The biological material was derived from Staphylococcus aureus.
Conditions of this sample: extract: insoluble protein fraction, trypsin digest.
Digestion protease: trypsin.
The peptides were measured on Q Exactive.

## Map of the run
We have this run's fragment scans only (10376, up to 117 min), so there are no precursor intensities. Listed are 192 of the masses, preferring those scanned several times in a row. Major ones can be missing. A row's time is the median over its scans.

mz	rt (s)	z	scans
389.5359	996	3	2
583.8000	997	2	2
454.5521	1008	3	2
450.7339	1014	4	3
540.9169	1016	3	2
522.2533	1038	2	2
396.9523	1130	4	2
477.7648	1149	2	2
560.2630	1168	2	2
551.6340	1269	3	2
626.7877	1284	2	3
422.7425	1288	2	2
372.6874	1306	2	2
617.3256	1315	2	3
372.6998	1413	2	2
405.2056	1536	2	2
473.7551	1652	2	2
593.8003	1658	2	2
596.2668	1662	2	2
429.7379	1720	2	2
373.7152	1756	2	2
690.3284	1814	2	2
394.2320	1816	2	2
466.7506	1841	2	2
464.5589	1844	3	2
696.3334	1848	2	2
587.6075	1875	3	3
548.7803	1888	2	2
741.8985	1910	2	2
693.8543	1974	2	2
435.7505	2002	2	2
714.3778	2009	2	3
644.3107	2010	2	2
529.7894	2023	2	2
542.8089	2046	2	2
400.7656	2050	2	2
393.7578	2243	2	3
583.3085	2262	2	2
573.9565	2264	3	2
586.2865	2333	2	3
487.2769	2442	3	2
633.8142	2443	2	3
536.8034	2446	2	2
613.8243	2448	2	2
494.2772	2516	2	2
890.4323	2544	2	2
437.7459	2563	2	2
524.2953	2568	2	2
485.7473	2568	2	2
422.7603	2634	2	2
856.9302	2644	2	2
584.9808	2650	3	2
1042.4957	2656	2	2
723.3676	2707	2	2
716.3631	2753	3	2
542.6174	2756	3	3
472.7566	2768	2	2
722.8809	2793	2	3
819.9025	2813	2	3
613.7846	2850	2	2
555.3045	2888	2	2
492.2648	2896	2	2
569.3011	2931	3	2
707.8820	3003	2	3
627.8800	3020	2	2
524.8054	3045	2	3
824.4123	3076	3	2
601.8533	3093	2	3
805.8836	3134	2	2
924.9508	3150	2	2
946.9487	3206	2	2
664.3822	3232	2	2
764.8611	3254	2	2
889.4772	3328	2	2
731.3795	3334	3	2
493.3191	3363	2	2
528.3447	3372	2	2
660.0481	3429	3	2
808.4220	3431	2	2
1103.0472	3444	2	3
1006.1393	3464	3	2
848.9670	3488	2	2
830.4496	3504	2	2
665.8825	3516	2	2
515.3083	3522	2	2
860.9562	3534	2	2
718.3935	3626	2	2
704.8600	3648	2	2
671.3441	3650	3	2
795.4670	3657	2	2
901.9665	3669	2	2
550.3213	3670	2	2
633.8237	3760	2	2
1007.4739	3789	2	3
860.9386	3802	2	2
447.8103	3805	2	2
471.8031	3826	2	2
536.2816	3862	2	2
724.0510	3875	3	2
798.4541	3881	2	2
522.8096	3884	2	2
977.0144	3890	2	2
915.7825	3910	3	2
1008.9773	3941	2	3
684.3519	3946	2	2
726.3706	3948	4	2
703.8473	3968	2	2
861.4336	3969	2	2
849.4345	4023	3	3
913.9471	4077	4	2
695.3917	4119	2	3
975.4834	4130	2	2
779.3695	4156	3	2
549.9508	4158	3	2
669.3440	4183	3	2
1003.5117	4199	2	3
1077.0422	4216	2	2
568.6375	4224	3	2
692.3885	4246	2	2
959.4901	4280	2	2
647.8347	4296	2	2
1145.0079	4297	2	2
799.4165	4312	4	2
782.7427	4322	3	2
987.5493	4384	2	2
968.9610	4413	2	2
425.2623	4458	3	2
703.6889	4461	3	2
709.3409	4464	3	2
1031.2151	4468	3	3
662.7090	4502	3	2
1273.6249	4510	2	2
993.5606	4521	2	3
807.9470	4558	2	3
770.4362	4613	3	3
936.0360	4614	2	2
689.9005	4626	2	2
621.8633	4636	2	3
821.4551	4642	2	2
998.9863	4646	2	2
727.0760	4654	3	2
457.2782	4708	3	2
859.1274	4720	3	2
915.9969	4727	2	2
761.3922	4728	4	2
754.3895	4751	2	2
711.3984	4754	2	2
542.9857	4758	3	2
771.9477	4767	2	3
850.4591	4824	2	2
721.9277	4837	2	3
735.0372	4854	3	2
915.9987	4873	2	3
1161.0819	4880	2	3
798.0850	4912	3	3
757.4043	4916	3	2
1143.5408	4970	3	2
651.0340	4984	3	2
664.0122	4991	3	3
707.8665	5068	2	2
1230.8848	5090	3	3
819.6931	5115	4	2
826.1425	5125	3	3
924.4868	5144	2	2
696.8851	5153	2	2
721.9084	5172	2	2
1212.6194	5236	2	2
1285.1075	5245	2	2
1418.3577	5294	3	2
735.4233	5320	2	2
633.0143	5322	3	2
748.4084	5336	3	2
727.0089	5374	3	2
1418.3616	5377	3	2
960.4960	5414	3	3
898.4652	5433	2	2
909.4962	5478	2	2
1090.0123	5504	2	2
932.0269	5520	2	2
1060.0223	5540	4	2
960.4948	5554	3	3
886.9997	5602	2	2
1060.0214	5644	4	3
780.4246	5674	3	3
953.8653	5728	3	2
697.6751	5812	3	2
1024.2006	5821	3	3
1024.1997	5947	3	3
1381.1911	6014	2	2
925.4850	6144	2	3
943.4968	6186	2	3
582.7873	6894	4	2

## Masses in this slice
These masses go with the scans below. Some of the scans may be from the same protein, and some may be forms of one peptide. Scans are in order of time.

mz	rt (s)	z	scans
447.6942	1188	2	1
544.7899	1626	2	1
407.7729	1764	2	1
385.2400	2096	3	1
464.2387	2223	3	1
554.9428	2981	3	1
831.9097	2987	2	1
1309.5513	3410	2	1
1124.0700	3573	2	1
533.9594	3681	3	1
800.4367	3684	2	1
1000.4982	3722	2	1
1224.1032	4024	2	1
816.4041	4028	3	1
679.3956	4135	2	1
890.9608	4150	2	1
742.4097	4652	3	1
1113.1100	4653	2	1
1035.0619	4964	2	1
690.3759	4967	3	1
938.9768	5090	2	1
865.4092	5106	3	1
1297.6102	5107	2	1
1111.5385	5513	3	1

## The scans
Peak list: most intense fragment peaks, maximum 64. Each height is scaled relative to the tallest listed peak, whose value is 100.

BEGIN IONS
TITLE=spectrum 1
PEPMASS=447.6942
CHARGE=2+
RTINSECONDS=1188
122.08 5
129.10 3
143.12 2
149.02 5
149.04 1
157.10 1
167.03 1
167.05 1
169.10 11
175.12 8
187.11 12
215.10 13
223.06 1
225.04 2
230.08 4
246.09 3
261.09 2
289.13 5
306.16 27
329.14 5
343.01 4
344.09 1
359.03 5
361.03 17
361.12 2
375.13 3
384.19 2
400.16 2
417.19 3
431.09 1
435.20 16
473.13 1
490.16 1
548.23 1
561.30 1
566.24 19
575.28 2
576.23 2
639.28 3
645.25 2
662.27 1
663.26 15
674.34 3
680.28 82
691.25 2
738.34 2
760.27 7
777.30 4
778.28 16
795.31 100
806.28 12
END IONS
Ranking:
* VDNMEMR (99%)
From: GTPase Der (der, P64059)
Peaks accounted for: 175.12 -> y1+, 187.11 -> a2+, 215.10 -> b2+, 230.08 -> internal DN, 246.09 -> internal NM, 261.09 -> internal ME, 289.13 -> y2-NH3+, 306.16 -> y2+, 329.14 -> b3+, 361.12 -> internal DNM, 375.13 -> internal NME, 417.19 -> y3-H2O+, 435.20 -> y3+, 490.16 -> internal DNME, 548.23 -> y4-H2O+, 566.24 -> y4+, 662.27 -> y5-H2O+, 663.26 -> y5-NH3+, 680.28 -> y5+, 777.30 -> y6-H2O+, 778.28 -> y6-NH3+, 795.31 -> y6+

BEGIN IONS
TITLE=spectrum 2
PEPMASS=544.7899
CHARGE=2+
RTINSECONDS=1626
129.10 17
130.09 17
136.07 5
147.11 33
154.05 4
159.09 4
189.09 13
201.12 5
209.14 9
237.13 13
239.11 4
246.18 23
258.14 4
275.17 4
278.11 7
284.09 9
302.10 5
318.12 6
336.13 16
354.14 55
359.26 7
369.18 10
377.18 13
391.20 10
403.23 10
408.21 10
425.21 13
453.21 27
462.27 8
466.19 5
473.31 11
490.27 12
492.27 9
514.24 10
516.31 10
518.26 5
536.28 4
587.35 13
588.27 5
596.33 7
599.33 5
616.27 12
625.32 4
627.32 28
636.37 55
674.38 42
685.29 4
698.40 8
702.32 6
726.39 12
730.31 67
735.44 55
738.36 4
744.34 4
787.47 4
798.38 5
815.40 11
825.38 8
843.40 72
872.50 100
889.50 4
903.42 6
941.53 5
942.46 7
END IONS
Ranking:
* SEHVYNLVK (99%)
From: NADPH-dependent oxidoreductase (nfrA, A0A0D6GCI3)
Peaks accounted for: 129.10 -> y1-H2O+, 130.09 -> y1-NH3+, 136.07 -> immonium Y, 147.11 -> y1+, 189.09 -> a2+, 209.14 -> internal HV-CO, 237.13 -> internal HV, 246.18 -> y2+, 278.11 -> internal YN, 336.13 -> b3-H2O+, 354.14 -> b3+, 359.26 -> y3+, 377.18 -> internal VYN, 391.20 -> internal YNL, 425.21 -> a4+, 453.21 -> b4+, 473.31 -> y4+, 490.27 -> internal VYNL, 492.27 -> y8-H2O++, 514.24 -> internal HVYN, 536.28 -> precursor-NH3++, 588.27 -> a5+, 616.27 -> b5+, 636.37 -> y5+, 702.32 -> a6+, 730.31 -> b6+, 735.44 -> y6+, 815.40 -> a7+, 825.38 -> b7-H2O+, 843.40 -> b7+, 872.50 -> y7+, 942.46 -> b8+

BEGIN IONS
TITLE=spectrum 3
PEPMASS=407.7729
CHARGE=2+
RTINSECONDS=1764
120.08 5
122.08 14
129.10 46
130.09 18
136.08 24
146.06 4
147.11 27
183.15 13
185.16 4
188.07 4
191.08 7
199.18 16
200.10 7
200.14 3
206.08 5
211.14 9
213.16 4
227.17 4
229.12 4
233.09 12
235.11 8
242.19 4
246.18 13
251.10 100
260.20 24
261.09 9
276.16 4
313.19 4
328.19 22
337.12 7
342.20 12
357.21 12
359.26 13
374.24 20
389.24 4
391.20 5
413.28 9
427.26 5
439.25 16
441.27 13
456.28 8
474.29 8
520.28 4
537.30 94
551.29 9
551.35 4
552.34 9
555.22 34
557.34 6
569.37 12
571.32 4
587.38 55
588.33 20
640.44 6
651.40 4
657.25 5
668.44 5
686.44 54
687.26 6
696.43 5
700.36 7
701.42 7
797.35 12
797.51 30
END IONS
Ranking:
* KVLDIVK (99%)
From: DegV domain-containing protein (P0A0N2)
Peaks accounted for: 129.10 -> y1-H2O+, 130.09 -> y1-NH3+, 147.11 -> y1+, 211.14 -> b2-NH3+, 246.18 -> y2+, 328.19 -> internal VLD, 342.20 -> internal LDI, 359.26 -> y3+, 439.25 -> b4-NH3+, 441.27 -> internal VLDI, 456.28 -> b4+, 474.29 -> y4+, 551.35 -> b5-H2O+, 552.34 -> b5-NH3+, 569.37 -> b5+, 587.38 -> y5+, 640.44 -> a6+, 651.40 -> b6-NH3+, 668.44 -> b6+, 686.44 -> y6+

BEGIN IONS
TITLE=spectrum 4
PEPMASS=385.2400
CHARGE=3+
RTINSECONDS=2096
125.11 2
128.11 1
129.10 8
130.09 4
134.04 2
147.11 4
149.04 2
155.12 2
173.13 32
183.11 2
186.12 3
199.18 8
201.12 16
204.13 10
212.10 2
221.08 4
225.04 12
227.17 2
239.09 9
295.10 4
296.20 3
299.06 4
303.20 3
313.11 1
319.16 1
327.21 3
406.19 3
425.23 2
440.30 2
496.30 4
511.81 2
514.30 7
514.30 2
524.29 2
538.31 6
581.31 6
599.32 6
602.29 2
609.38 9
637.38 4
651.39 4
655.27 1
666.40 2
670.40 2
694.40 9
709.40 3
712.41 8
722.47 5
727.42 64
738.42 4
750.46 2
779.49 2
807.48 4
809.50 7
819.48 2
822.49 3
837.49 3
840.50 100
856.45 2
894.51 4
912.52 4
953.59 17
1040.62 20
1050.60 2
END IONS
Ranking:
* LSIIGRPNVGK (99%)
From: GTPase Der (der, P64059)
Peaks accounted for: 129.10 -> y1-H2O+, 130.09 -> y1-NH3+, 147.11 -> y1+, 173.13 -> a2+, 183.11 -> b2-H2O+, 186.12 -> y2-H2O+, 199.18 -> internal II-CO, 201.12 -> b2+, 204.13 -> y2+, 212.10 -> internal PN, 227.17 -> internal II, 296.20 -> b3-H2O+, 303.20 -> y3+, 327.21 -> internal IGR, 425.23 -> internal GRPN, 440.30 -> internal IIGR, 511.81 -> y10-H2O++, 514.30 -> y5+, 670.40 -> y6+, 727.42 -> y7+, 840.50 -> y8+, 953.59 -> y9+, 1040.62 -> y10+

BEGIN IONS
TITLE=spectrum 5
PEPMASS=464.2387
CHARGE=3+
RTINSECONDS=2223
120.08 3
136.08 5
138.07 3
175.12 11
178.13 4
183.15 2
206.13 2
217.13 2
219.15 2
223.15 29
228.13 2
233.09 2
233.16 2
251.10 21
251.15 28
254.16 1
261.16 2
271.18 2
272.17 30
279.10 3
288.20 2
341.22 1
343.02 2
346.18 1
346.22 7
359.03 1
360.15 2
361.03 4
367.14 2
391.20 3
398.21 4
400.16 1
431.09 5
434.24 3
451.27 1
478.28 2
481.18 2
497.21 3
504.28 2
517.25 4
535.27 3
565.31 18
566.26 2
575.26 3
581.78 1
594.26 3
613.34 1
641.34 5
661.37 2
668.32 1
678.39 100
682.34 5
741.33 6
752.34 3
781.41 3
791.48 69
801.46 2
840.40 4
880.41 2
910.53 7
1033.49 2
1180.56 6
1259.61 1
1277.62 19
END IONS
Ranking:
* LPFDHVFHHNK (90%)
From: NADPH-dependent oxidoreductase (nfrA, A0A0D6GCI3)
Peaks accounted for: 120.08 -> immonium F, 183.15 -> a2+, 261.16 -> y2+, 398.21 -> y3+, 517.25 -> y8++, 535.27 -> y4+, 581.78 -> y9-H2O++, 682.34 -> y5+, 781.41 -> y6+, 1033.49 -> y8+, 1180.56 -> y9+, 1259.61 -> y10-H2O+, 1277.62 -> y10+
Another precursor seems to contribute: HLLNYLR [z=2] - 175.12 -> y1+, 251.15 -> b2+, 288.20 -> y2+, 451.27 -> y3+, 478.28 -> b4+, 565.31 -> y4+, 641.34 -> b5+, 678.39 -> y5+, 791.48 -> y6+

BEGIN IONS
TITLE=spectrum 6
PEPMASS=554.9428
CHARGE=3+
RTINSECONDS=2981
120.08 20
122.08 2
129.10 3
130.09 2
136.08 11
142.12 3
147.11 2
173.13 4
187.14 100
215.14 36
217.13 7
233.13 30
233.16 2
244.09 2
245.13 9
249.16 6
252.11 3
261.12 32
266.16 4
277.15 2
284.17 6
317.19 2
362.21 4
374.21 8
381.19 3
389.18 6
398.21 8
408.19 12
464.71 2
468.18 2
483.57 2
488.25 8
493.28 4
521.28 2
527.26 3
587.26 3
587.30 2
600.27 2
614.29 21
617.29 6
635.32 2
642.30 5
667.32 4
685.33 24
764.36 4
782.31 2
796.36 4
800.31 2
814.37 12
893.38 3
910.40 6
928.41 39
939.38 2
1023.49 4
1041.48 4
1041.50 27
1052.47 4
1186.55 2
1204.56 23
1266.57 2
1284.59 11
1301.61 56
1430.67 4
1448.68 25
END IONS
Ranking:
* TLFPYINEASENHK (99%)
From: GTPase Der (der, P64059)
Peaks accounted for: 120.08 -> immonium F, 129.10 -> y1-H2O+, 130.09 -> y1-NH3+, 136.08 -> immonium Y, 147.11 -> y1+, 187.14 -> a2+, 215.14 -> b2+, 217.13 -> internal FP-CO, 233.13 -> internal PY-CO, 244.09 -> internal NE, 245.13 -> internal FP, 249.16 -> internal YI-CO, 252.11 -> internal NH, 261.12 -> internal PY, 266.16 -> y2-H2O+, 277.15 -> internal YI, 284.17 -> y2+, 362.21 -> b3+, 374.21 -> internal PYI, 381.19 -> y3-NH3+, 398.21 -> y3+, 408.19 -> internal FPY, 464.71 -> y8++, 468.18 -> internal SENH, 483.57 -> y12+++, 488.25 -> internal PYIN, 527.26 -> y4+, 614.29 -> y5+, 617.29 -> internal PYINE, 642.30 -> y11-H2O++, 667.32 -> y6-H2O+, 685.33 -> y6+, 796.36 -> y7-H2O+, 814.37 -> y7+, 910.40 -> y8-H2O+, 928.41 -> y8+, 1023.49 -> y9-H2O+, 1041.50 -> y9+, 1186.55 -> y10-H2O+, 1204.56 -> y10+, 1284.59 -> y11-NH3+, 1301.61 -> y11+, 1430.67 -> y12-H2O+, 1448.68 -> y12+

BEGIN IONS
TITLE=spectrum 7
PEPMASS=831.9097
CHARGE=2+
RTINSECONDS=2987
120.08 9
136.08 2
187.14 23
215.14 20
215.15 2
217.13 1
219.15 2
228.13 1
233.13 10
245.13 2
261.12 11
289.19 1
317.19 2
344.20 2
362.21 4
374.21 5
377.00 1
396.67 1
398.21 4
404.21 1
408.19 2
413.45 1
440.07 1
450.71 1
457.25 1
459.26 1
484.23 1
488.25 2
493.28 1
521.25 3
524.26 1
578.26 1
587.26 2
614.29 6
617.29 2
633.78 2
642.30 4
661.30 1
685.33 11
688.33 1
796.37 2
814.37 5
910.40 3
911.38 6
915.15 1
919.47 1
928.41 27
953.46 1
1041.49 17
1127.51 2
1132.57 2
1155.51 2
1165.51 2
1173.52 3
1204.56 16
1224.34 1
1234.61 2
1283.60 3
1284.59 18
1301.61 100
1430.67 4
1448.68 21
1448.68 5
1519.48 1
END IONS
The same neutral mass as scan 6, at another charge and at about the same time. The peaks in common include scan 6's y5+, y6+, y7+, y8+, y9+, y10+, y11+ and y12+.
Ranking:
* TLFPYINEASENHK (99%)
From: GTPase Der (der, P64059)
Peaks accounted for: 120.08 -> immonium F, 136.08 -> immonium Y, 187.14 -> a2+, 215.14 -> b2+, 217.13 -> internal FP-CO, 228.13 -> internal IN, 233.13 -> internal PY-CO, 245.13 -> internal FP, 261.12 -> internal PY, 344.20 -> b3-H2O+, 362.21 -> b3+, 374.21 -> internal PYI, 398.21 -> y3+, 408.19 -> internal FPY, 459.26 -> b4+, 488.25 -> internal PYIN, 521.25 -> y9++, 614.29 -> y5+, 617.29 -> internal PYINE, 642.30 -> y11-H2O++, 685.33 -> y6+, 688.33 -> internal PYINEA, 814.37 -> y7+, 910.40 -> y8-H2O+, 911.38 -> y8-NH3+, 928.41 -> y8+, 1041.49 -> y9+, 1204.56 -> y10+, 1283.60 -> y11-H2O+, 1284.59 -> y11-NH3+, 1301.61 -> y11+, 1430.67 -> y12-H2O+, 1448.68 -> y12+

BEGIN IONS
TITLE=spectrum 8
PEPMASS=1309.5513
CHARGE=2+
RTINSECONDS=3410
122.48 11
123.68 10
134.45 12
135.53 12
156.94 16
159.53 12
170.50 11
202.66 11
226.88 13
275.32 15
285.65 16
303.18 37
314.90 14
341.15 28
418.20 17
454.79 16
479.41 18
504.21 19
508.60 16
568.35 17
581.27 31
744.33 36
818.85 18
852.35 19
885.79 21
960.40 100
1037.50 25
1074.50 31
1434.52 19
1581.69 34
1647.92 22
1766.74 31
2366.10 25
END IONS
Ranking:
* ETQYAQMADYDQTISEYYDQR (90%)
From: NADPH-dependent oxidoreductase (nfrA, A0A0D6GCI3)
Peaks accounted for: 303.18 -> y2+, 341.15 -> b3-H2O+, 418.20 -> y3+, 504.21 -> b4-H2O+, 581.27 -> y4+, 744.33 -> y5+, 852.35 -> b7+, 960.40 -> y7+, 1766.74 -> y14+

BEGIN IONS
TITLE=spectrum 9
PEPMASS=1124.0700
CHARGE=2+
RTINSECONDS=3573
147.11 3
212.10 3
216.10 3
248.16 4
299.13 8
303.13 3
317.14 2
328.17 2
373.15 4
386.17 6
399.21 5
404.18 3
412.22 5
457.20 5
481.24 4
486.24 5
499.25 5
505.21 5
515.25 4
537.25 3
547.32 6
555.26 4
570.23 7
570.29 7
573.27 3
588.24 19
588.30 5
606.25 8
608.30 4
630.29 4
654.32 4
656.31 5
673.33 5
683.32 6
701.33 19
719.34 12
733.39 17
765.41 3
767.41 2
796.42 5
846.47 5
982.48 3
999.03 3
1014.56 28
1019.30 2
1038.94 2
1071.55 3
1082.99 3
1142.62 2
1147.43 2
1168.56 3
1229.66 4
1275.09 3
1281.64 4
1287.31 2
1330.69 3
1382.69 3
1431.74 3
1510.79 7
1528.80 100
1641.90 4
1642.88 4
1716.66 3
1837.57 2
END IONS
Ranking:
* MASSQTIPTTSQPAIGEWITK (99%)
From: DegV domain-containing protein (P0A0N2)
Peaks accounted for: 147.11 -> y1+, 216.10 -> internal SQ, 248.16 -> y2+, 299.13 -> internal SQT-H2O, 303.13 -> internal SSQ, 317.14 -> internal SQT, 373.15 -> internal GEW, 404.18 -> internal SSQT, 486.24 -> internal IGEW, 505.21 -> b5+, 515.25 -> internal PTTSQ, 547.32 -> y4+, 588.24 -> b6-H2O+, 606.25 -> b6+, 654.32 -> internal PAIGEW, 701.33 -> b7-H2O+, 719.34 -> b7+, 733.39 -> y6+, 846.47 -> y7+, 1014.56 -> y9+, 1142.62 -> y10+, 1229.66 -> y11+, 1330.69 -> y12+, 1431.74 -> y13+, 1510.79 -> y14-H2O+, 1528.80 -> y14+

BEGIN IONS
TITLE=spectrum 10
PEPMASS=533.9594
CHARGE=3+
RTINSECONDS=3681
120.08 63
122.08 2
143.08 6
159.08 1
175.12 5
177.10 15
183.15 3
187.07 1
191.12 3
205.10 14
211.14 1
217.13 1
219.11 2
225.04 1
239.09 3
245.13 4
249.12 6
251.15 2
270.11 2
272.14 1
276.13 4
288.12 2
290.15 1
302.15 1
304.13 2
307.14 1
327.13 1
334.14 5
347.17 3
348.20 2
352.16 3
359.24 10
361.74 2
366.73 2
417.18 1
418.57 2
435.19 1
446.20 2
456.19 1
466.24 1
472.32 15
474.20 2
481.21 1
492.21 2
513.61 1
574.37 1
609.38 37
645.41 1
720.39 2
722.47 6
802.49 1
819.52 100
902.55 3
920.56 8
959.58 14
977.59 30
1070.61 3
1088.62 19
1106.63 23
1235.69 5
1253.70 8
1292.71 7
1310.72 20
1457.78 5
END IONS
Ranking:
* AAFGFEGTPIHIIAR (99%)
From: GTPase Der (der, P64059)
Peaks accounted for: 120.08 -> immonium F, 143.08 -> b2+, 159.08 -> internal GT, 175.12 -> y1+, 177.10 -> internal FG-CO, 183.15 -> internal PI-CO, 187.07 -> internal EG, 191.12 -> internal AF-CO, 205.10 -> internal FG, 211.14 -> internal PI, 219.11 -> internal AF, 251.15 -> internal IH, 270.11 -> internal EGT-H2O, 272.14 -> b3-H2O+, 276.13 -> internal AFG, 288.12 -> internal EGT, 290.15 -> b3+, 334.14 -> internal GFE, 347.17 -> b4+, 348.20 -> internal PIH, 352.16 -> internal FGF, 359.24 -> y3+, 361.74 -> y6++, 435.19 -> internal FEGT, 472.32 -> y4+, 481.21 -> internal FGFE, 574.37 -> internal PIHII, 609.38 -> y5+, 645.41 -> internal PIHIIA, 720.39 -> y13-H2O++, 722.47 -> y6+, 802.49 -> y7-NH3+, 819.52 -> y7+, 902.55 -> y8-H2O+, 920.56 -> y8+, 959.58 -> y9-H2O+, 977.59 -> y9+, 1088.62 -> y10-H2O+, 1106.63 -> y10+, 1235.69 -> y11-H2O+, 1253.70 -> y11+, 1292.71 -> y12-H2O+, 1310.72 -> y12+, 1457.78 -> y13+

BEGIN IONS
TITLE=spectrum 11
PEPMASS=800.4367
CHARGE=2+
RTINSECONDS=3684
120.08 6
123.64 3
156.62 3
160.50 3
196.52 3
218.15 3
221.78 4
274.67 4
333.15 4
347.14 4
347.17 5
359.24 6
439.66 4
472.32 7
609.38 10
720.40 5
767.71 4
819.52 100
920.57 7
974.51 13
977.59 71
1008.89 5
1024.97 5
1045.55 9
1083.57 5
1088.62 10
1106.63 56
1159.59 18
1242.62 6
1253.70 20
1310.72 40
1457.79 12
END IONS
Same neutral mass as scan 10, in a different charge state and at about the same time. The peaks in common include that scan's y5+, y7+, y8+, y9+, y10+, y11+, y12+ and y13+.
Ranking:
* AAFGFEGTPIHIIAR (99%)
From: GTPase Der (der, P64059)
Peaks accounted for: 120.08 -> immonium F, 347.17 -> b4+, 359.24 -> y3+, 472.32 -> y4+, 609.38 -> y5+, 720.40 -> y13-H2O++, 819.52 -> y7+, 920.57 -> y8+, 977.59 -> y9+, 1088.62 -> y10-H2O+, 1106.63 -> y10+, 1253.70 -> y11+, 1310.72 -> y12+, 1457.79 -> y13+

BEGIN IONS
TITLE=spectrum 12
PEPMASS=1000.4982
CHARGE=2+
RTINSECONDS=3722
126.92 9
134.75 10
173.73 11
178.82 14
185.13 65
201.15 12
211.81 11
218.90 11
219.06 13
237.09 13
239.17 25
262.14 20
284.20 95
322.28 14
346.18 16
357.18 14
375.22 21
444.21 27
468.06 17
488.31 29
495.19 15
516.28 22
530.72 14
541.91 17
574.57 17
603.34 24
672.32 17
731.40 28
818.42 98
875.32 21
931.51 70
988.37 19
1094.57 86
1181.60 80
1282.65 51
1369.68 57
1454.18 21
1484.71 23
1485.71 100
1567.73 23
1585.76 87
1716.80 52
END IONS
Ranking:
* IAVMTDSTSYLSQDLIDK (99%)
From: DegV domain-containing protein (P0A0N2)
Peaks accounted for: 185.13 -> b2+, 262.14 -> y2+, 284.20 -> b3+, 357.18 -> internal QDL, 375.22 -> y3+, 444.21 -> internal LSQD, 488.31 -> y4+, 516.28 -> b5+, 603.34 -> y5+, 731.40 -> y6+, 818.42 -> y7+, 931.51 -> y8+, 1094.57 -> y9+, 1181.60 -> y10+, 1282.65 -> y11+, 1369.68 -> y12+, 1484.71 -> y13+, 1567.73 -> y14-H2O+, 1585.76 -> y14+, 1716.80 -> y15+

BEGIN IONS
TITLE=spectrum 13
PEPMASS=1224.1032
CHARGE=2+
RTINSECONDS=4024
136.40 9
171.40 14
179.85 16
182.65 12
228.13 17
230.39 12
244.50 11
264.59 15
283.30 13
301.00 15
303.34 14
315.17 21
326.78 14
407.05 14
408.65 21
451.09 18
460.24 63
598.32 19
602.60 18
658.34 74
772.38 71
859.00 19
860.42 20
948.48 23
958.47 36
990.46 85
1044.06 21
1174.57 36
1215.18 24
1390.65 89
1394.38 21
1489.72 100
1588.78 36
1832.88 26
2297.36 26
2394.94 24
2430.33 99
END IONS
Ranking:
* VQSSTLNEVVTDAISMNPTPTDK (90%)
From: GTPase Der (der, P64059)
Peaks accounted for: 228.13 -> b2+, 315.17 -> b3+, 460.24 -> y4+, 598.32 -> b6-H2O+, 658.34 -> y6+, 772.38 -> y7+, 958.47 -> b9+, 990.46 -> y9+, 1174.57 -> y11+, 1390.65 -> y13+, 1489.72 -> y14+, 1588.78 -> y15+

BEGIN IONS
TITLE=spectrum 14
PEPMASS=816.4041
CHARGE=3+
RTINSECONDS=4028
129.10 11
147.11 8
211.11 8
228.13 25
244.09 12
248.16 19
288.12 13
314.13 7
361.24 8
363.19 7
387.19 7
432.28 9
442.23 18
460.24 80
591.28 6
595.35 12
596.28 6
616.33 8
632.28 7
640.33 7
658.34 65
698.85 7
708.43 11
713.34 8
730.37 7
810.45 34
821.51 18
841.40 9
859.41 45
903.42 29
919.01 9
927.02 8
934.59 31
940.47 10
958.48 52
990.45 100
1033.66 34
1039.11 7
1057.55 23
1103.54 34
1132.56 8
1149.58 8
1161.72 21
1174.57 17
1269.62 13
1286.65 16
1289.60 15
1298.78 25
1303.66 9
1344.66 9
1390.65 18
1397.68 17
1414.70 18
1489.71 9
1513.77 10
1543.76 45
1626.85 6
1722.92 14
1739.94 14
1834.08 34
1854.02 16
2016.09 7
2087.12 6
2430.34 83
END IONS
Same neutral mass as scan 13, in a different charge state and at about the same time. Shared peaks include that scan's b2+, b9+, y4+, y6+, y9+, y11+, y13+ and y14+.
Ranking:
* VQSSTLNEVVTDAISMNPTPTDK (99%)
From: GTPase Der (der, P64059)
Peaks accounted for: 129.10 -> y1-H2O+, 147.11 -> y1+, 211.11 -> b2-NH3+, 228.13 -> b2+, 288.12 -> internal TDA, 314.13 -> internal PTD, 363.19 -> y3+, 387.19 -> internal VTDA, 442.23 -> y4-H2O+, 460.24 -> y4+, 616.33 -> b6+, 640.33 -> y6-H2O+, 658.34 -> y6+, 713.34 -> b7-NH3+, 730.37 -> b7+, 841.40 -> b8-H2O+, 859.41 -> b8+, 903.42 -> y8+, 940.47 -> b9-H2O+, 958.48 -> b9+, 990.45 -> y9+, 1057.55 -> b10+, 1103.54 -> y10+, 1174.57 -> y11+, 1289.60 -> y12+, 1344.66 -> b13+, 1390.65 -> y13+, 1489.71 -> y14+
Another precursor seems to contribute: QDQNKPLPVEHQVLIIYALTK [z=3] - 244.09 -> b2+, 248.16 -> y2+, 361.24 -> y3+, 432.28 -> y4+, 595.35 -> y5+, 708.43 -> y6+, 821.51 -> y7+, 934.59 -> y8+, 1033.66 -> y9+, 1149.58 -> b10+, 1161.72 -> y10+, 1286.65 -> b11+, 1298.78 -> y11+, 1414.70 -> b12+, 1513.77 -> b13+, 1626.85 -> b14+, 1739.94 -> b15+, 1834.08 -> y16+, 2016.09 -> b17+, 2087.12 -> b18+

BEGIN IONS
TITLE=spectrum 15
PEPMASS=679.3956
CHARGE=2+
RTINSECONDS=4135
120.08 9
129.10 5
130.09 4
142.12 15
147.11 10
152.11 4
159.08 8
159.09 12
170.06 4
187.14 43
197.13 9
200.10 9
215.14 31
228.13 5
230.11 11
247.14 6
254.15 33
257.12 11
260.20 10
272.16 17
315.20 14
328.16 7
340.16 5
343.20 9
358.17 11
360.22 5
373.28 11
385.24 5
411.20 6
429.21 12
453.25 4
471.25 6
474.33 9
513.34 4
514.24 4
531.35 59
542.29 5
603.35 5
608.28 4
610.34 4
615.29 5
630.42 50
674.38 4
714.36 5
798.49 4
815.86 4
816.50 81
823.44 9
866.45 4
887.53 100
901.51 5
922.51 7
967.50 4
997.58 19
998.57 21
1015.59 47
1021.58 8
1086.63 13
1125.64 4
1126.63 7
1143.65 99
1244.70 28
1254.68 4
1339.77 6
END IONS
Ranking:
* ITGAQAWVGTLLK (99%)
From: DegV domain-containing protein (P0A0N2)
Peaks accounted for: 129.10 -> y1-H2O+, 130.09 -> y1-NH3+, 147.11 -> y1+, 159.08 -> internal TG, 159.09 -> immonium W, 187.14 -> a2+, 197.13 -> b2-H2O+, 200.10 -> internal AQ, 215.14 -> b2+, 230.11 -> internal TGA, 254.15 -> b3-H2O+, 257.12 -> internal GAQ, 260.20 -> y2+, 272.16 -> b3+, 315.20 -> a4+, 328.16 -> internal GAQA, 343.20 -> b4+, 358.17 -> internal TGAQ, 373.28 -> y3+, 385.24 -> internal GTLL, 453.25 -> b5-H2O+, 471.25 -> b5+, 474.33 -> y4+, 513.34 -> y5-H2O+, 531.35 -> y5+, 542.29 -> b6+, 630.42 -> y6+, 798.49 -> y7-H2O+, 816.50 -> y7+, 866.45 -> b9-H2O+, 887.53 -> y8+, 967.50 -> b10-H2O+, 997.58 -> y9-H2O+, 998.57 -> y9-NH3+, 1015.59 -> y9+, 1086.63 -> y10+, 1125.64 -> y11-H2O+, 1126.63 -> y11-NH3+, 1143.65 -> y11+, 1244.70 -> y12+

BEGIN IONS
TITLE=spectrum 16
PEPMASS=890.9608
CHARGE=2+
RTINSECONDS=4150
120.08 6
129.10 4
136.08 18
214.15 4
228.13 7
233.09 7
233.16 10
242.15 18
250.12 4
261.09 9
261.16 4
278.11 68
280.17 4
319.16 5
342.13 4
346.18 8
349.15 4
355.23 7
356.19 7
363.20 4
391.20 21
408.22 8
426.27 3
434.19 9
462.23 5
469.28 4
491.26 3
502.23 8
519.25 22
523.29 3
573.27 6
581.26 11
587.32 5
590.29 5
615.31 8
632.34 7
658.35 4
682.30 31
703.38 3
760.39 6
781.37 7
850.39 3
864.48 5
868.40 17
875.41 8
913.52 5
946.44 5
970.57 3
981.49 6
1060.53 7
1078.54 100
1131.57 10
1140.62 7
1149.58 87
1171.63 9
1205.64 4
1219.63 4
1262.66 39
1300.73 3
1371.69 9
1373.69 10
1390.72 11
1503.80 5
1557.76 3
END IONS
Ranking:
* YNIQIAPLSVTFDDGK (99%)
From: DegV domain-containing protein (P0A0N2)
Peaks accounted for: 120.08 -> immonium F, 129.10 -> y1-H2O+, 136.08 -> immonium Y, 214.15 -> internal IQ-CO, 228.13 -> internal NI, 242.15 -> internal IQ, 250.12 -> a2+, 261.09 -> b2-NH3+, 278.11 -> b2+, 319.16 -> y3+, 355.23 -> internal IQI, 356.19 -> internal NIQ, 363.20 -> a3+, 391.20 -> b3+, 426.27 -> internal IQIA, 434.19 -> y4+, 469.28 -> internal NIQI, 491.26 -> a4+, 502.23 -> b4-NH3+, 519.25 -> b4+, 581.26 -> y5+, 615.31 -> b5-NH3+, 632.34 -> b5+, 682.30 -> y6+, 703.38 -> b6+, 781.37 -> y7+, 850.39 -> y8-H2O+, 868.40 -> y8+, 981.49 -> y9+, 1060.53 -> y10-H2O+, 1078.54 -> y10+, 1131.57 -> y11-H2O+, 1149.58 -> y11+, 1262.66 -> y12+, 1373.69 -> y13-NH3+, 1390.72 -> y13+, 1503.80 -> y14+

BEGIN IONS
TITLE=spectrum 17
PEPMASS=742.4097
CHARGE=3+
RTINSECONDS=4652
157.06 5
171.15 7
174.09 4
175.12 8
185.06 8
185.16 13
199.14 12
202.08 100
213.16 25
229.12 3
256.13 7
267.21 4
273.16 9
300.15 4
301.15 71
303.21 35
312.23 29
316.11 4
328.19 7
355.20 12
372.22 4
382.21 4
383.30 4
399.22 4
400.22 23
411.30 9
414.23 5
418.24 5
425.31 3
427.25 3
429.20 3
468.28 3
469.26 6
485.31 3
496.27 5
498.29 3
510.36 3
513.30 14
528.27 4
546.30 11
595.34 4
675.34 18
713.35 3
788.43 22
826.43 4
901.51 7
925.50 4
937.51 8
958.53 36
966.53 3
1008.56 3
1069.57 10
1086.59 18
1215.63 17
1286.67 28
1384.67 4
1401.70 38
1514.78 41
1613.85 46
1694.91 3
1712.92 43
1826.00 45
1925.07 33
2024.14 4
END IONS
Ranking:
* SNVVLVVIDAEQGIIEQDKR (99%)
From: GTPase Der (der, P64059)
Peaks accounted for: 171.15 -> internal VV-CO, 174.09 -> a2+, 175.12 -> y1+, 185.06 -> b2-NH3+, 185.16 -> internal VL-CO, 199.14 -> internal VV, 202.08 -> b2+, 213.16 -> internal VL, 229.12 -> internal ID, 273.16 -> a3+, 300.15 -> internal IDA, 301.15 -> b3+, 303.21 -> y2+, 312.23 -> internal VVL, 316.11 -> internal DAE, 328.19 -> internal VID, 372.22 -> a4+, 382.21 -> b4-H2O+, 399.22 -> internal VIDA, 400.22 -> b4+, 411.30 -> internal VVLV, 418.24 -> y3+, 425.31 -> internal LVVI, 427.25 -> internal VVID, 429.20 -> internal IDAE, 485.31 -> a5+, 496.27 -> b5-NH3+, 513.30 -> b5+, 546.30 -> y4+, 595.34 -> b6-NH3+, 675.34 -> y5+, 788.43 -> y6+, 901.51 -> y7+, 958.53 -> y8+, 1069.57 -> y9-NH3+, 1086.59 -> y9+, 1215.63 -> y10+, 1286.67 -> y11+, 1384.67 -> y12-NH3+, 1401.70 -> y12+, 1514.78 -> y13+, 1613.85 -> y14+, 1694.91 -> y15-H2O+, 1712.92 -> y15+, 1826.00 -> y16+, 1925.07 -> y17+, 2024.14 -> y18+

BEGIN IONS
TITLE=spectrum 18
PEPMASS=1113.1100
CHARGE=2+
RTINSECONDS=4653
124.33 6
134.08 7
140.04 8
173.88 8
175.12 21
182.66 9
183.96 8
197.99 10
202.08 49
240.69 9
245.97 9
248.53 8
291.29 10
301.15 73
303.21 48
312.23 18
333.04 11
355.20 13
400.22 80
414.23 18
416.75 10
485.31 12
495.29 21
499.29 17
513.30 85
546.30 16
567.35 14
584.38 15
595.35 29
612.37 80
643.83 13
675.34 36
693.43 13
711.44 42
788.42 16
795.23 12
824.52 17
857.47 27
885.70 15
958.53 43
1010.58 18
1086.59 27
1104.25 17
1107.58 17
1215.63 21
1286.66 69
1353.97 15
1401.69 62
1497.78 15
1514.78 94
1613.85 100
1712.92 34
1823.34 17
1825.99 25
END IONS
The same neutral mass as scan 17, at another charge and at about the same time. The peaks in common include scan 17's y9+, y10+, y11+, y12+, y13+, y14+, y15+ and y16+.
Ranking:
* SNVVLVVIDAEQGIIEQDKR (99%)
From: GTPase Der (der, P64059)
Peaks accounted for: 175.12 -> y1+, 202.08 -> b2+, 301.15 -> b3+, 303.21 -> y2+, 312.23 -> internal VVL, 400.22 -> b4+, 485.31 -> a5+, 495.29 -> b5-H2O+, 513.30 -> b5+, 546.30 -> y4+, 584.38 -> a6+, 595.35 -> b6-NH3+, 612.37 -> b6+, 643.83 -> y11++, 675.34 -> y5+, 693.43 -> b7-H2O+, 711.44 -> b7+, 788.42 -> y6+, 824.52 -> b8+, 958.53 -> y8+, 1010.58 -> b10+, 1086.59 -> y9+, 1215.63 -> y10+, 1286.66 -> y11+, 1401.69 -> y12+, 1514.78 -> y13+, 1613.85 -> y14+, 1712.92 -> y15+, 1825.99 -> y16+

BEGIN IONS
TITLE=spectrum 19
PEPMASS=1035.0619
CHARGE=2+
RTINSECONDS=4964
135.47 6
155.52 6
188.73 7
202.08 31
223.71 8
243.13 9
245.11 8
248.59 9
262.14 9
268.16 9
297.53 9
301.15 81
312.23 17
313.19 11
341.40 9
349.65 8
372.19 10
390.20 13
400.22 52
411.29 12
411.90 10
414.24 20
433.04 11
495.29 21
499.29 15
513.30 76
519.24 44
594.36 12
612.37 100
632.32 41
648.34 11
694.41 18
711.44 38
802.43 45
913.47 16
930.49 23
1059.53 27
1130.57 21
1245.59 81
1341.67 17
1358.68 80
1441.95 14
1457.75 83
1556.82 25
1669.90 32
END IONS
Compared with scan 18, this peptide measures about 156.10 Da lighter. Recurring here: that scan's b2+, b3+, b4+, b5+, b6+ and b7+. Moved by the same mass: scan 18's y4+ to 390.20 (y3+ here), y5+ to 519.24 (y4+ here), y6+ to 632.32 (y5+ here), y8+ to 802.43 (y7+ here), y9+ to 930.49 (y8+ here).
Ranking:
* SNVVLVVIDAEQGIIEQDK (99%)
From: GTPase Der (der, P64059)
Peaks accounted for: 202.08 -> b2+, 243.13 -> internal IE, 245.11 -> y2-NH3+, 262.14 -> y2+, 301.15 -> b3+, 312.23 -> internal VVL, 313.19 -> internal NVV, 372.19 -> y3-H2O+, 390.20 -> y3+, 400.22 -> b4+, 411.29 -> internal VVLV, 495.29 -> b5-H2O+, 513.30 -> b5+, 519.24 -> y4+, 594.36 -> b6-H2O+, 612.37 -> b6+, 632.32 -> y5+, 694.41 -> b7-NH3+, 711.44 -> b7+, 802.43 -> y7+, 913.47 -> y8-NH3+, 930.49 -> y8+, 1059.53 -> y9+, 1130.57 -> y10+, 1245.59 -> y11+, 1341.67 -> y12-NH3+, 1358.68 -> y12+, 1457.75 -> y13+, 1556.82 -> y14+, 1669.90 -> y15+

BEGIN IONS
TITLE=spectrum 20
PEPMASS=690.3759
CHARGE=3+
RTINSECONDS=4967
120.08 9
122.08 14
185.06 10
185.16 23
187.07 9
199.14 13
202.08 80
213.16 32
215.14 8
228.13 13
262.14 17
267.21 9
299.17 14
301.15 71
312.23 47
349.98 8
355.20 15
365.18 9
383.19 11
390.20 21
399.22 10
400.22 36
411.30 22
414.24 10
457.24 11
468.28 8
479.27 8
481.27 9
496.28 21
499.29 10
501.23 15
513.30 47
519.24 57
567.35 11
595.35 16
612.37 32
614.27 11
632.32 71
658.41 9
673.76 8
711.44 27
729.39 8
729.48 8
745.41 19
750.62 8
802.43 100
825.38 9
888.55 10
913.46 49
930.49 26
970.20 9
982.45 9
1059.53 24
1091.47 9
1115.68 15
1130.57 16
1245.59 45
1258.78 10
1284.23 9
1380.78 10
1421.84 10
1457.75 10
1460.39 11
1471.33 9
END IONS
The same neutral mass as scan 19, at another charge and at about the same time. Shared peaks include that scan's y4+, y5+, y7+, y8+, y9+, y10+, y11+ and y13+.
Ranking:
* SNVVLVVIDAEQGIIEQDK (99%)
From: GTPase Der (der, P64059)
Peaks accounted for: 185.06 -> b2-NH3+, 185.16 -> internal VL-CO, 187.07 -> internal DA, 199.14 -> internal VV, 202.08 -> b2+, 213.16 -> internal VL, 262.14 -> y2+, 299.17 -> internal QGI, 301.15 -> b3+, 312.23 -> internal VVL, 383.19 -> b4-NH3+, 390.20 -> y3+, 399.22 -> internal VIDA, 400.22 -> b4+, 411.30 -> internal VVLV, 496.28 -> b5-NH3+, 501.23 -> y4-H2O+, 513.30 -> b5+, 519.24 -> y4+, 595.35 -> b6-NH3+, 612.37 -> b6+, 632.32 -> y5+, 711.44 -> b7+, 745.41 -> y6+, 802.43 -> y7+, 913.46 -> y8-NH3+, 930.49 -> y8+, 1059.53 -> y9+, 1130.57 -> y10+, 1245.59 -> y11+, 1457.75 -> y13+

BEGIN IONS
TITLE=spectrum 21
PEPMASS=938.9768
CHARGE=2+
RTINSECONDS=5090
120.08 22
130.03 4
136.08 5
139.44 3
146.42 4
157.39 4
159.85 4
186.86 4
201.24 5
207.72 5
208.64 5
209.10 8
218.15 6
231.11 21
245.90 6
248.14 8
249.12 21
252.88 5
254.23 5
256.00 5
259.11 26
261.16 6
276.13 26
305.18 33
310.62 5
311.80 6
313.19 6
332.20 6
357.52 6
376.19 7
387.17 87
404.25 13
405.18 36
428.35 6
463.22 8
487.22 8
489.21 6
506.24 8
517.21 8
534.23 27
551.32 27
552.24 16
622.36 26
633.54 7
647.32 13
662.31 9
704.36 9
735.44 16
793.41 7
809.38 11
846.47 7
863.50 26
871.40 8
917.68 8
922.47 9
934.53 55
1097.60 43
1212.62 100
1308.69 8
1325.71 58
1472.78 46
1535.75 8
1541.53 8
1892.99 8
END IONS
Ranking:
* EFQFLDYAQIAFVSAK (99%)
From: GTPase Der (der, P64059)
Peaks accounted for: 120.08 -> immonium F, 136.08 -> immonium Y, 218.15 -> y2+, 248.14 -> internal FQ-CO, 249.12 -> a2+, 259.11 -> b2-H2O+, 261.16 -> internal FL, 276.13 -> internal FQ, 305.18 -> y3+, 313.19 -> internal AQI, 332.20 -> internal IAF, 376.19 -> internal FLD, 387.17 -> b3-H2O+, 404.25 -> y4+, 405.18 -> b3+, 463.22 -> internal LDYA, 534.23 -> b4-H2O+, 551.32 -> y5+, 552.24 -> b4+, 622.36 -> y6+, 647.32 -> b5-H2O+, 735.44 -> y7+, 846.47 -> y8-NH3+, 863.50 -> y8+, 934.53 -> y9+, 1097.60 -> y10+, 1212.62 -> y11+, 1325.71 -> y12+, 1472.78 -> y13+

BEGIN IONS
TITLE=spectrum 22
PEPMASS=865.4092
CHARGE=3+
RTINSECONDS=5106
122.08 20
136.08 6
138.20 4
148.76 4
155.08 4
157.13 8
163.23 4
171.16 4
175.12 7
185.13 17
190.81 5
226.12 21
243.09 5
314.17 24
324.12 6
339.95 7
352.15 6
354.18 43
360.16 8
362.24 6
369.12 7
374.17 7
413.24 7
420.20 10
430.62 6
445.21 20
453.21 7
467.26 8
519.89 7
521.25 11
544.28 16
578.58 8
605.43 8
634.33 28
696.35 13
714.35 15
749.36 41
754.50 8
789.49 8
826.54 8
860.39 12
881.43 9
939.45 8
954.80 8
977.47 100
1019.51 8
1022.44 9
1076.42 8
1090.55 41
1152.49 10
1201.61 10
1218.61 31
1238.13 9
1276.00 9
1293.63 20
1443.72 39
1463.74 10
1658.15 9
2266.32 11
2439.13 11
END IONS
Ranking:
* AIEMVEEGYEPQQIIDDLTNMR (99%)
From: DegV domain-containing protein (P0A0N2)
Peaks accounted for: 136.08 -> immonium Y, 157.13 -> a2+, 175.12 -> y1+, 185.13 -> b2+, 226.12 -> internal PQ, 314.17 -> b3+, 354.18 -> internal PQQ, 360.16 -> internal EMV, 374.17 -> internal IEM, 420.20 -> y3+, 445.21 -> b4+, 467.26 -> internal PQQI, 521.25 -> y4+, 544.28 -> b5+, 634.33 -> y5+, 749.36 -> y6+, 977.47 -> y8+, 1022.44 -> b9+, 1090.55 -> y9+, 1218.61 -> y10+, 1443.72 -> y12+

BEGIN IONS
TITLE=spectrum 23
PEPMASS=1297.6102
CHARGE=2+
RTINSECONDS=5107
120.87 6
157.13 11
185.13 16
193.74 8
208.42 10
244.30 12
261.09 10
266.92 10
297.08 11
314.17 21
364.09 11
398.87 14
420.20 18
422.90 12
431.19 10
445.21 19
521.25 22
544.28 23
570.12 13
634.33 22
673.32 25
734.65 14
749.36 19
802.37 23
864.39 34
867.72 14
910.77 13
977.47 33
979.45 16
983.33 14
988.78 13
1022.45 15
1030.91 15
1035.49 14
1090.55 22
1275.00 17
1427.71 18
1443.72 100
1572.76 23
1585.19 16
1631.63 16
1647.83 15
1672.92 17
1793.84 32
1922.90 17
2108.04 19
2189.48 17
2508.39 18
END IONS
Same neutral mass as scan 22, in a different charge state and at about the same time. Recurring here: that scan's b9+, y3+, y4+, y5+, y6+, y8+, y9+ and y12+.
Ranking:
* AIEMVEEGYEPQQIIDDLTNMR (99%)
From: DegV domain-containing protein (P0A0N2)
Peaks accounted for: 157.13 -> a2+, 185.13 -> b2+, 261.09 -> internal EM, 314.17 -> b3+, 420.20 -> y3+, 445.21 -> b4+, 521.25 -> y4+, 544.28 -> b5+, 634.33 -> y5+, 673.32 -> b6+, 749.36 -> y6+, 864.39 -> y7+, 977.47 -> y8+, 1022.45 -> b9+, 1090.55 -> y9+, 1443.72 -> y12+, 1572.76 -> y13+

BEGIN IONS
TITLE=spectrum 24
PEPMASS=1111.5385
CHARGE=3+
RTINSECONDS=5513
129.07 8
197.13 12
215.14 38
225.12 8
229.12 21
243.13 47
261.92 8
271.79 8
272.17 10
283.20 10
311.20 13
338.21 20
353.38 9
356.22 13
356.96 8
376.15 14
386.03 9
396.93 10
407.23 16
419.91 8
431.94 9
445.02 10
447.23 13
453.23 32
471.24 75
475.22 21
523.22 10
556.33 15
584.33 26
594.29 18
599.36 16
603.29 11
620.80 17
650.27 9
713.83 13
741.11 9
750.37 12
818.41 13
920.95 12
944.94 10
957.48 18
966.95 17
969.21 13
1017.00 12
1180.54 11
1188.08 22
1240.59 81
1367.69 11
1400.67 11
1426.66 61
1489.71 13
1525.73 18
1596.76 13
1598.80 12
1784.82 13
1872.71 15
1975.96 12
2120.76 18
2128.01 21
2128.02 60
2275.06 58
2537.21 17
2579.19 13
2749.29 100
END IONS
Ranking:
* EILDLPDYVFPVFGMAVGEPADDENGAAKPR (99%)
From: NADPH-dependent oxidoreductase (nfrA, A0A0D6GCI3)
Peaks accounted for: 129.07 -> internal GA, 197.13 -> internal PV, 215.14 -> a2+, 225.12 -> b2-H2O+, 229.12 -> internal LD, 243.13 -> b2+, 272.17 -> y2+, 338.21 -> b3-H2O+, 356.22 -> b3+, 376.15 -> internal PDY, 453.23 -> b4-H2O+, 471.24 -> b4+, 475.22 -> internal PDYV, 556.33 -> a5+, 584.33 -> b5+, 599.36 -> y6+, 620.80 -> y12++, 713.83 -> y14++, 957.48 -> y9+, 1240.59 -> y12+, 1426.66 -> y14+, 1525.73 -> y15+, 1596.76 -> y16+, 1784.82 -> y18+, 2128.02 -> y21+, 2275.06 -> y22+, 2537.21 -> y24+, 2749.29 -> y26+

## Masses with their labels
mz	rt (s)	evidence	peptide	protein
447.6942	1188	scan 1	VDNMEMR	der
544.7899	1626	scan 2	SEHVYNLVK	nfrA
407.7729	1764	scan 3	KVLDIVK	DegV domain-containing protein (P0A0N2)
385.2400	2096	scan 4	LSIIGRPNVGK	der
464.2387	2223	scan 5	LPFDHVFHHNK	nfrA
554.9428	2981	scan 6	TLFPYINEASENHK	der
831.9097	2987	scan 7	TLFPYINEASENHK	der
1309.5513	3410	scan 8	ETQYAQMADYDQTISEYYDQR	nfrA
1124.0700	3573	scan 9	MASSQTIPTTSQPAIGEWITK	DegV domain-containing protein (P0A0N2)
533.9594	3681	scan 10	AAFGFEGTPIHIIAR	der
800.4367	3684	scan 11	AAFGFEGTPIHIIAR	der
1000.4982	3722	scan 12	IAVMTDSTSYLSQDLIDK	DegV domain-containing protein (P0A0N2)
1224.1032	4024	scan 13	VQSSTLNEVVTDAISMNPTPTDK	der
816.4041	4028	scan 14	VQSSTLNEVVTDAISMNPTPTDK	der
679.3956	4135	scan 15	ITGAQAWVGTLLK	DegV domain-containing protein (P0A0N2)
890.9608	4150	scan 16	YNIQIAPLSVTFDDGK	DegV domain-containing protein (P0A0N2)
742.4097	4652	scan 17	SNVVLVVIDAEQGIIEQDKR	der
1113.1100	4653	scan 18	SNVVLVVIDAEQGIIEQDKR	der
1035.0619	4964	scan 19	SNVVLVVIDAEQGIIEQDK	der
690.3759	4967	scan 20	SNVVLVVIDAEQGIIEQDK	der
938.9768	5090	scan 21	EFQFLDYAQIAFVSAK	der
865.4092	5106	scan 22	AIEMVEEGYEPQQIIDDLTNMR	DegV domain-containing protein (P0A0N2)
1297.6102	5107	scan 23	AIEMVEEGYEPQQIIDDLTNMR	DegV domain-containing protein (P0A0N2)
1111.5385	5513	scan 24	EILDLPDYVFPVFGMAVGEPADDENGAAKPR	nfrA

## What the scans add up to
- Scans 1, 4, 6, 7, 10, 11, 13, 14, 17, 18, 19, 20 and 21: 8 peptides of GTPase Der (der, P64059). These scans cover residues 121-127, 178-188, 258-277, 316-331, 338-351, 354-376 and 419-433 of its 436 residues.
- Scans 2, 5, 8 and 24: 4 peptides of NADPH-dependent oxidoreductase (nfrA, A0A0D6GCI3). These scans cover residues 19-27, 164-205 and 211-231 of its 268 residues.
- Scans 3, 9, 12, 15, 16, 22 and 23: 6 peptides of DegV domain-containing protein (P0A0N2). These scans cover residues 3-36, 53-73, 132-153, 174-186 and 217-223 of its 288 residues.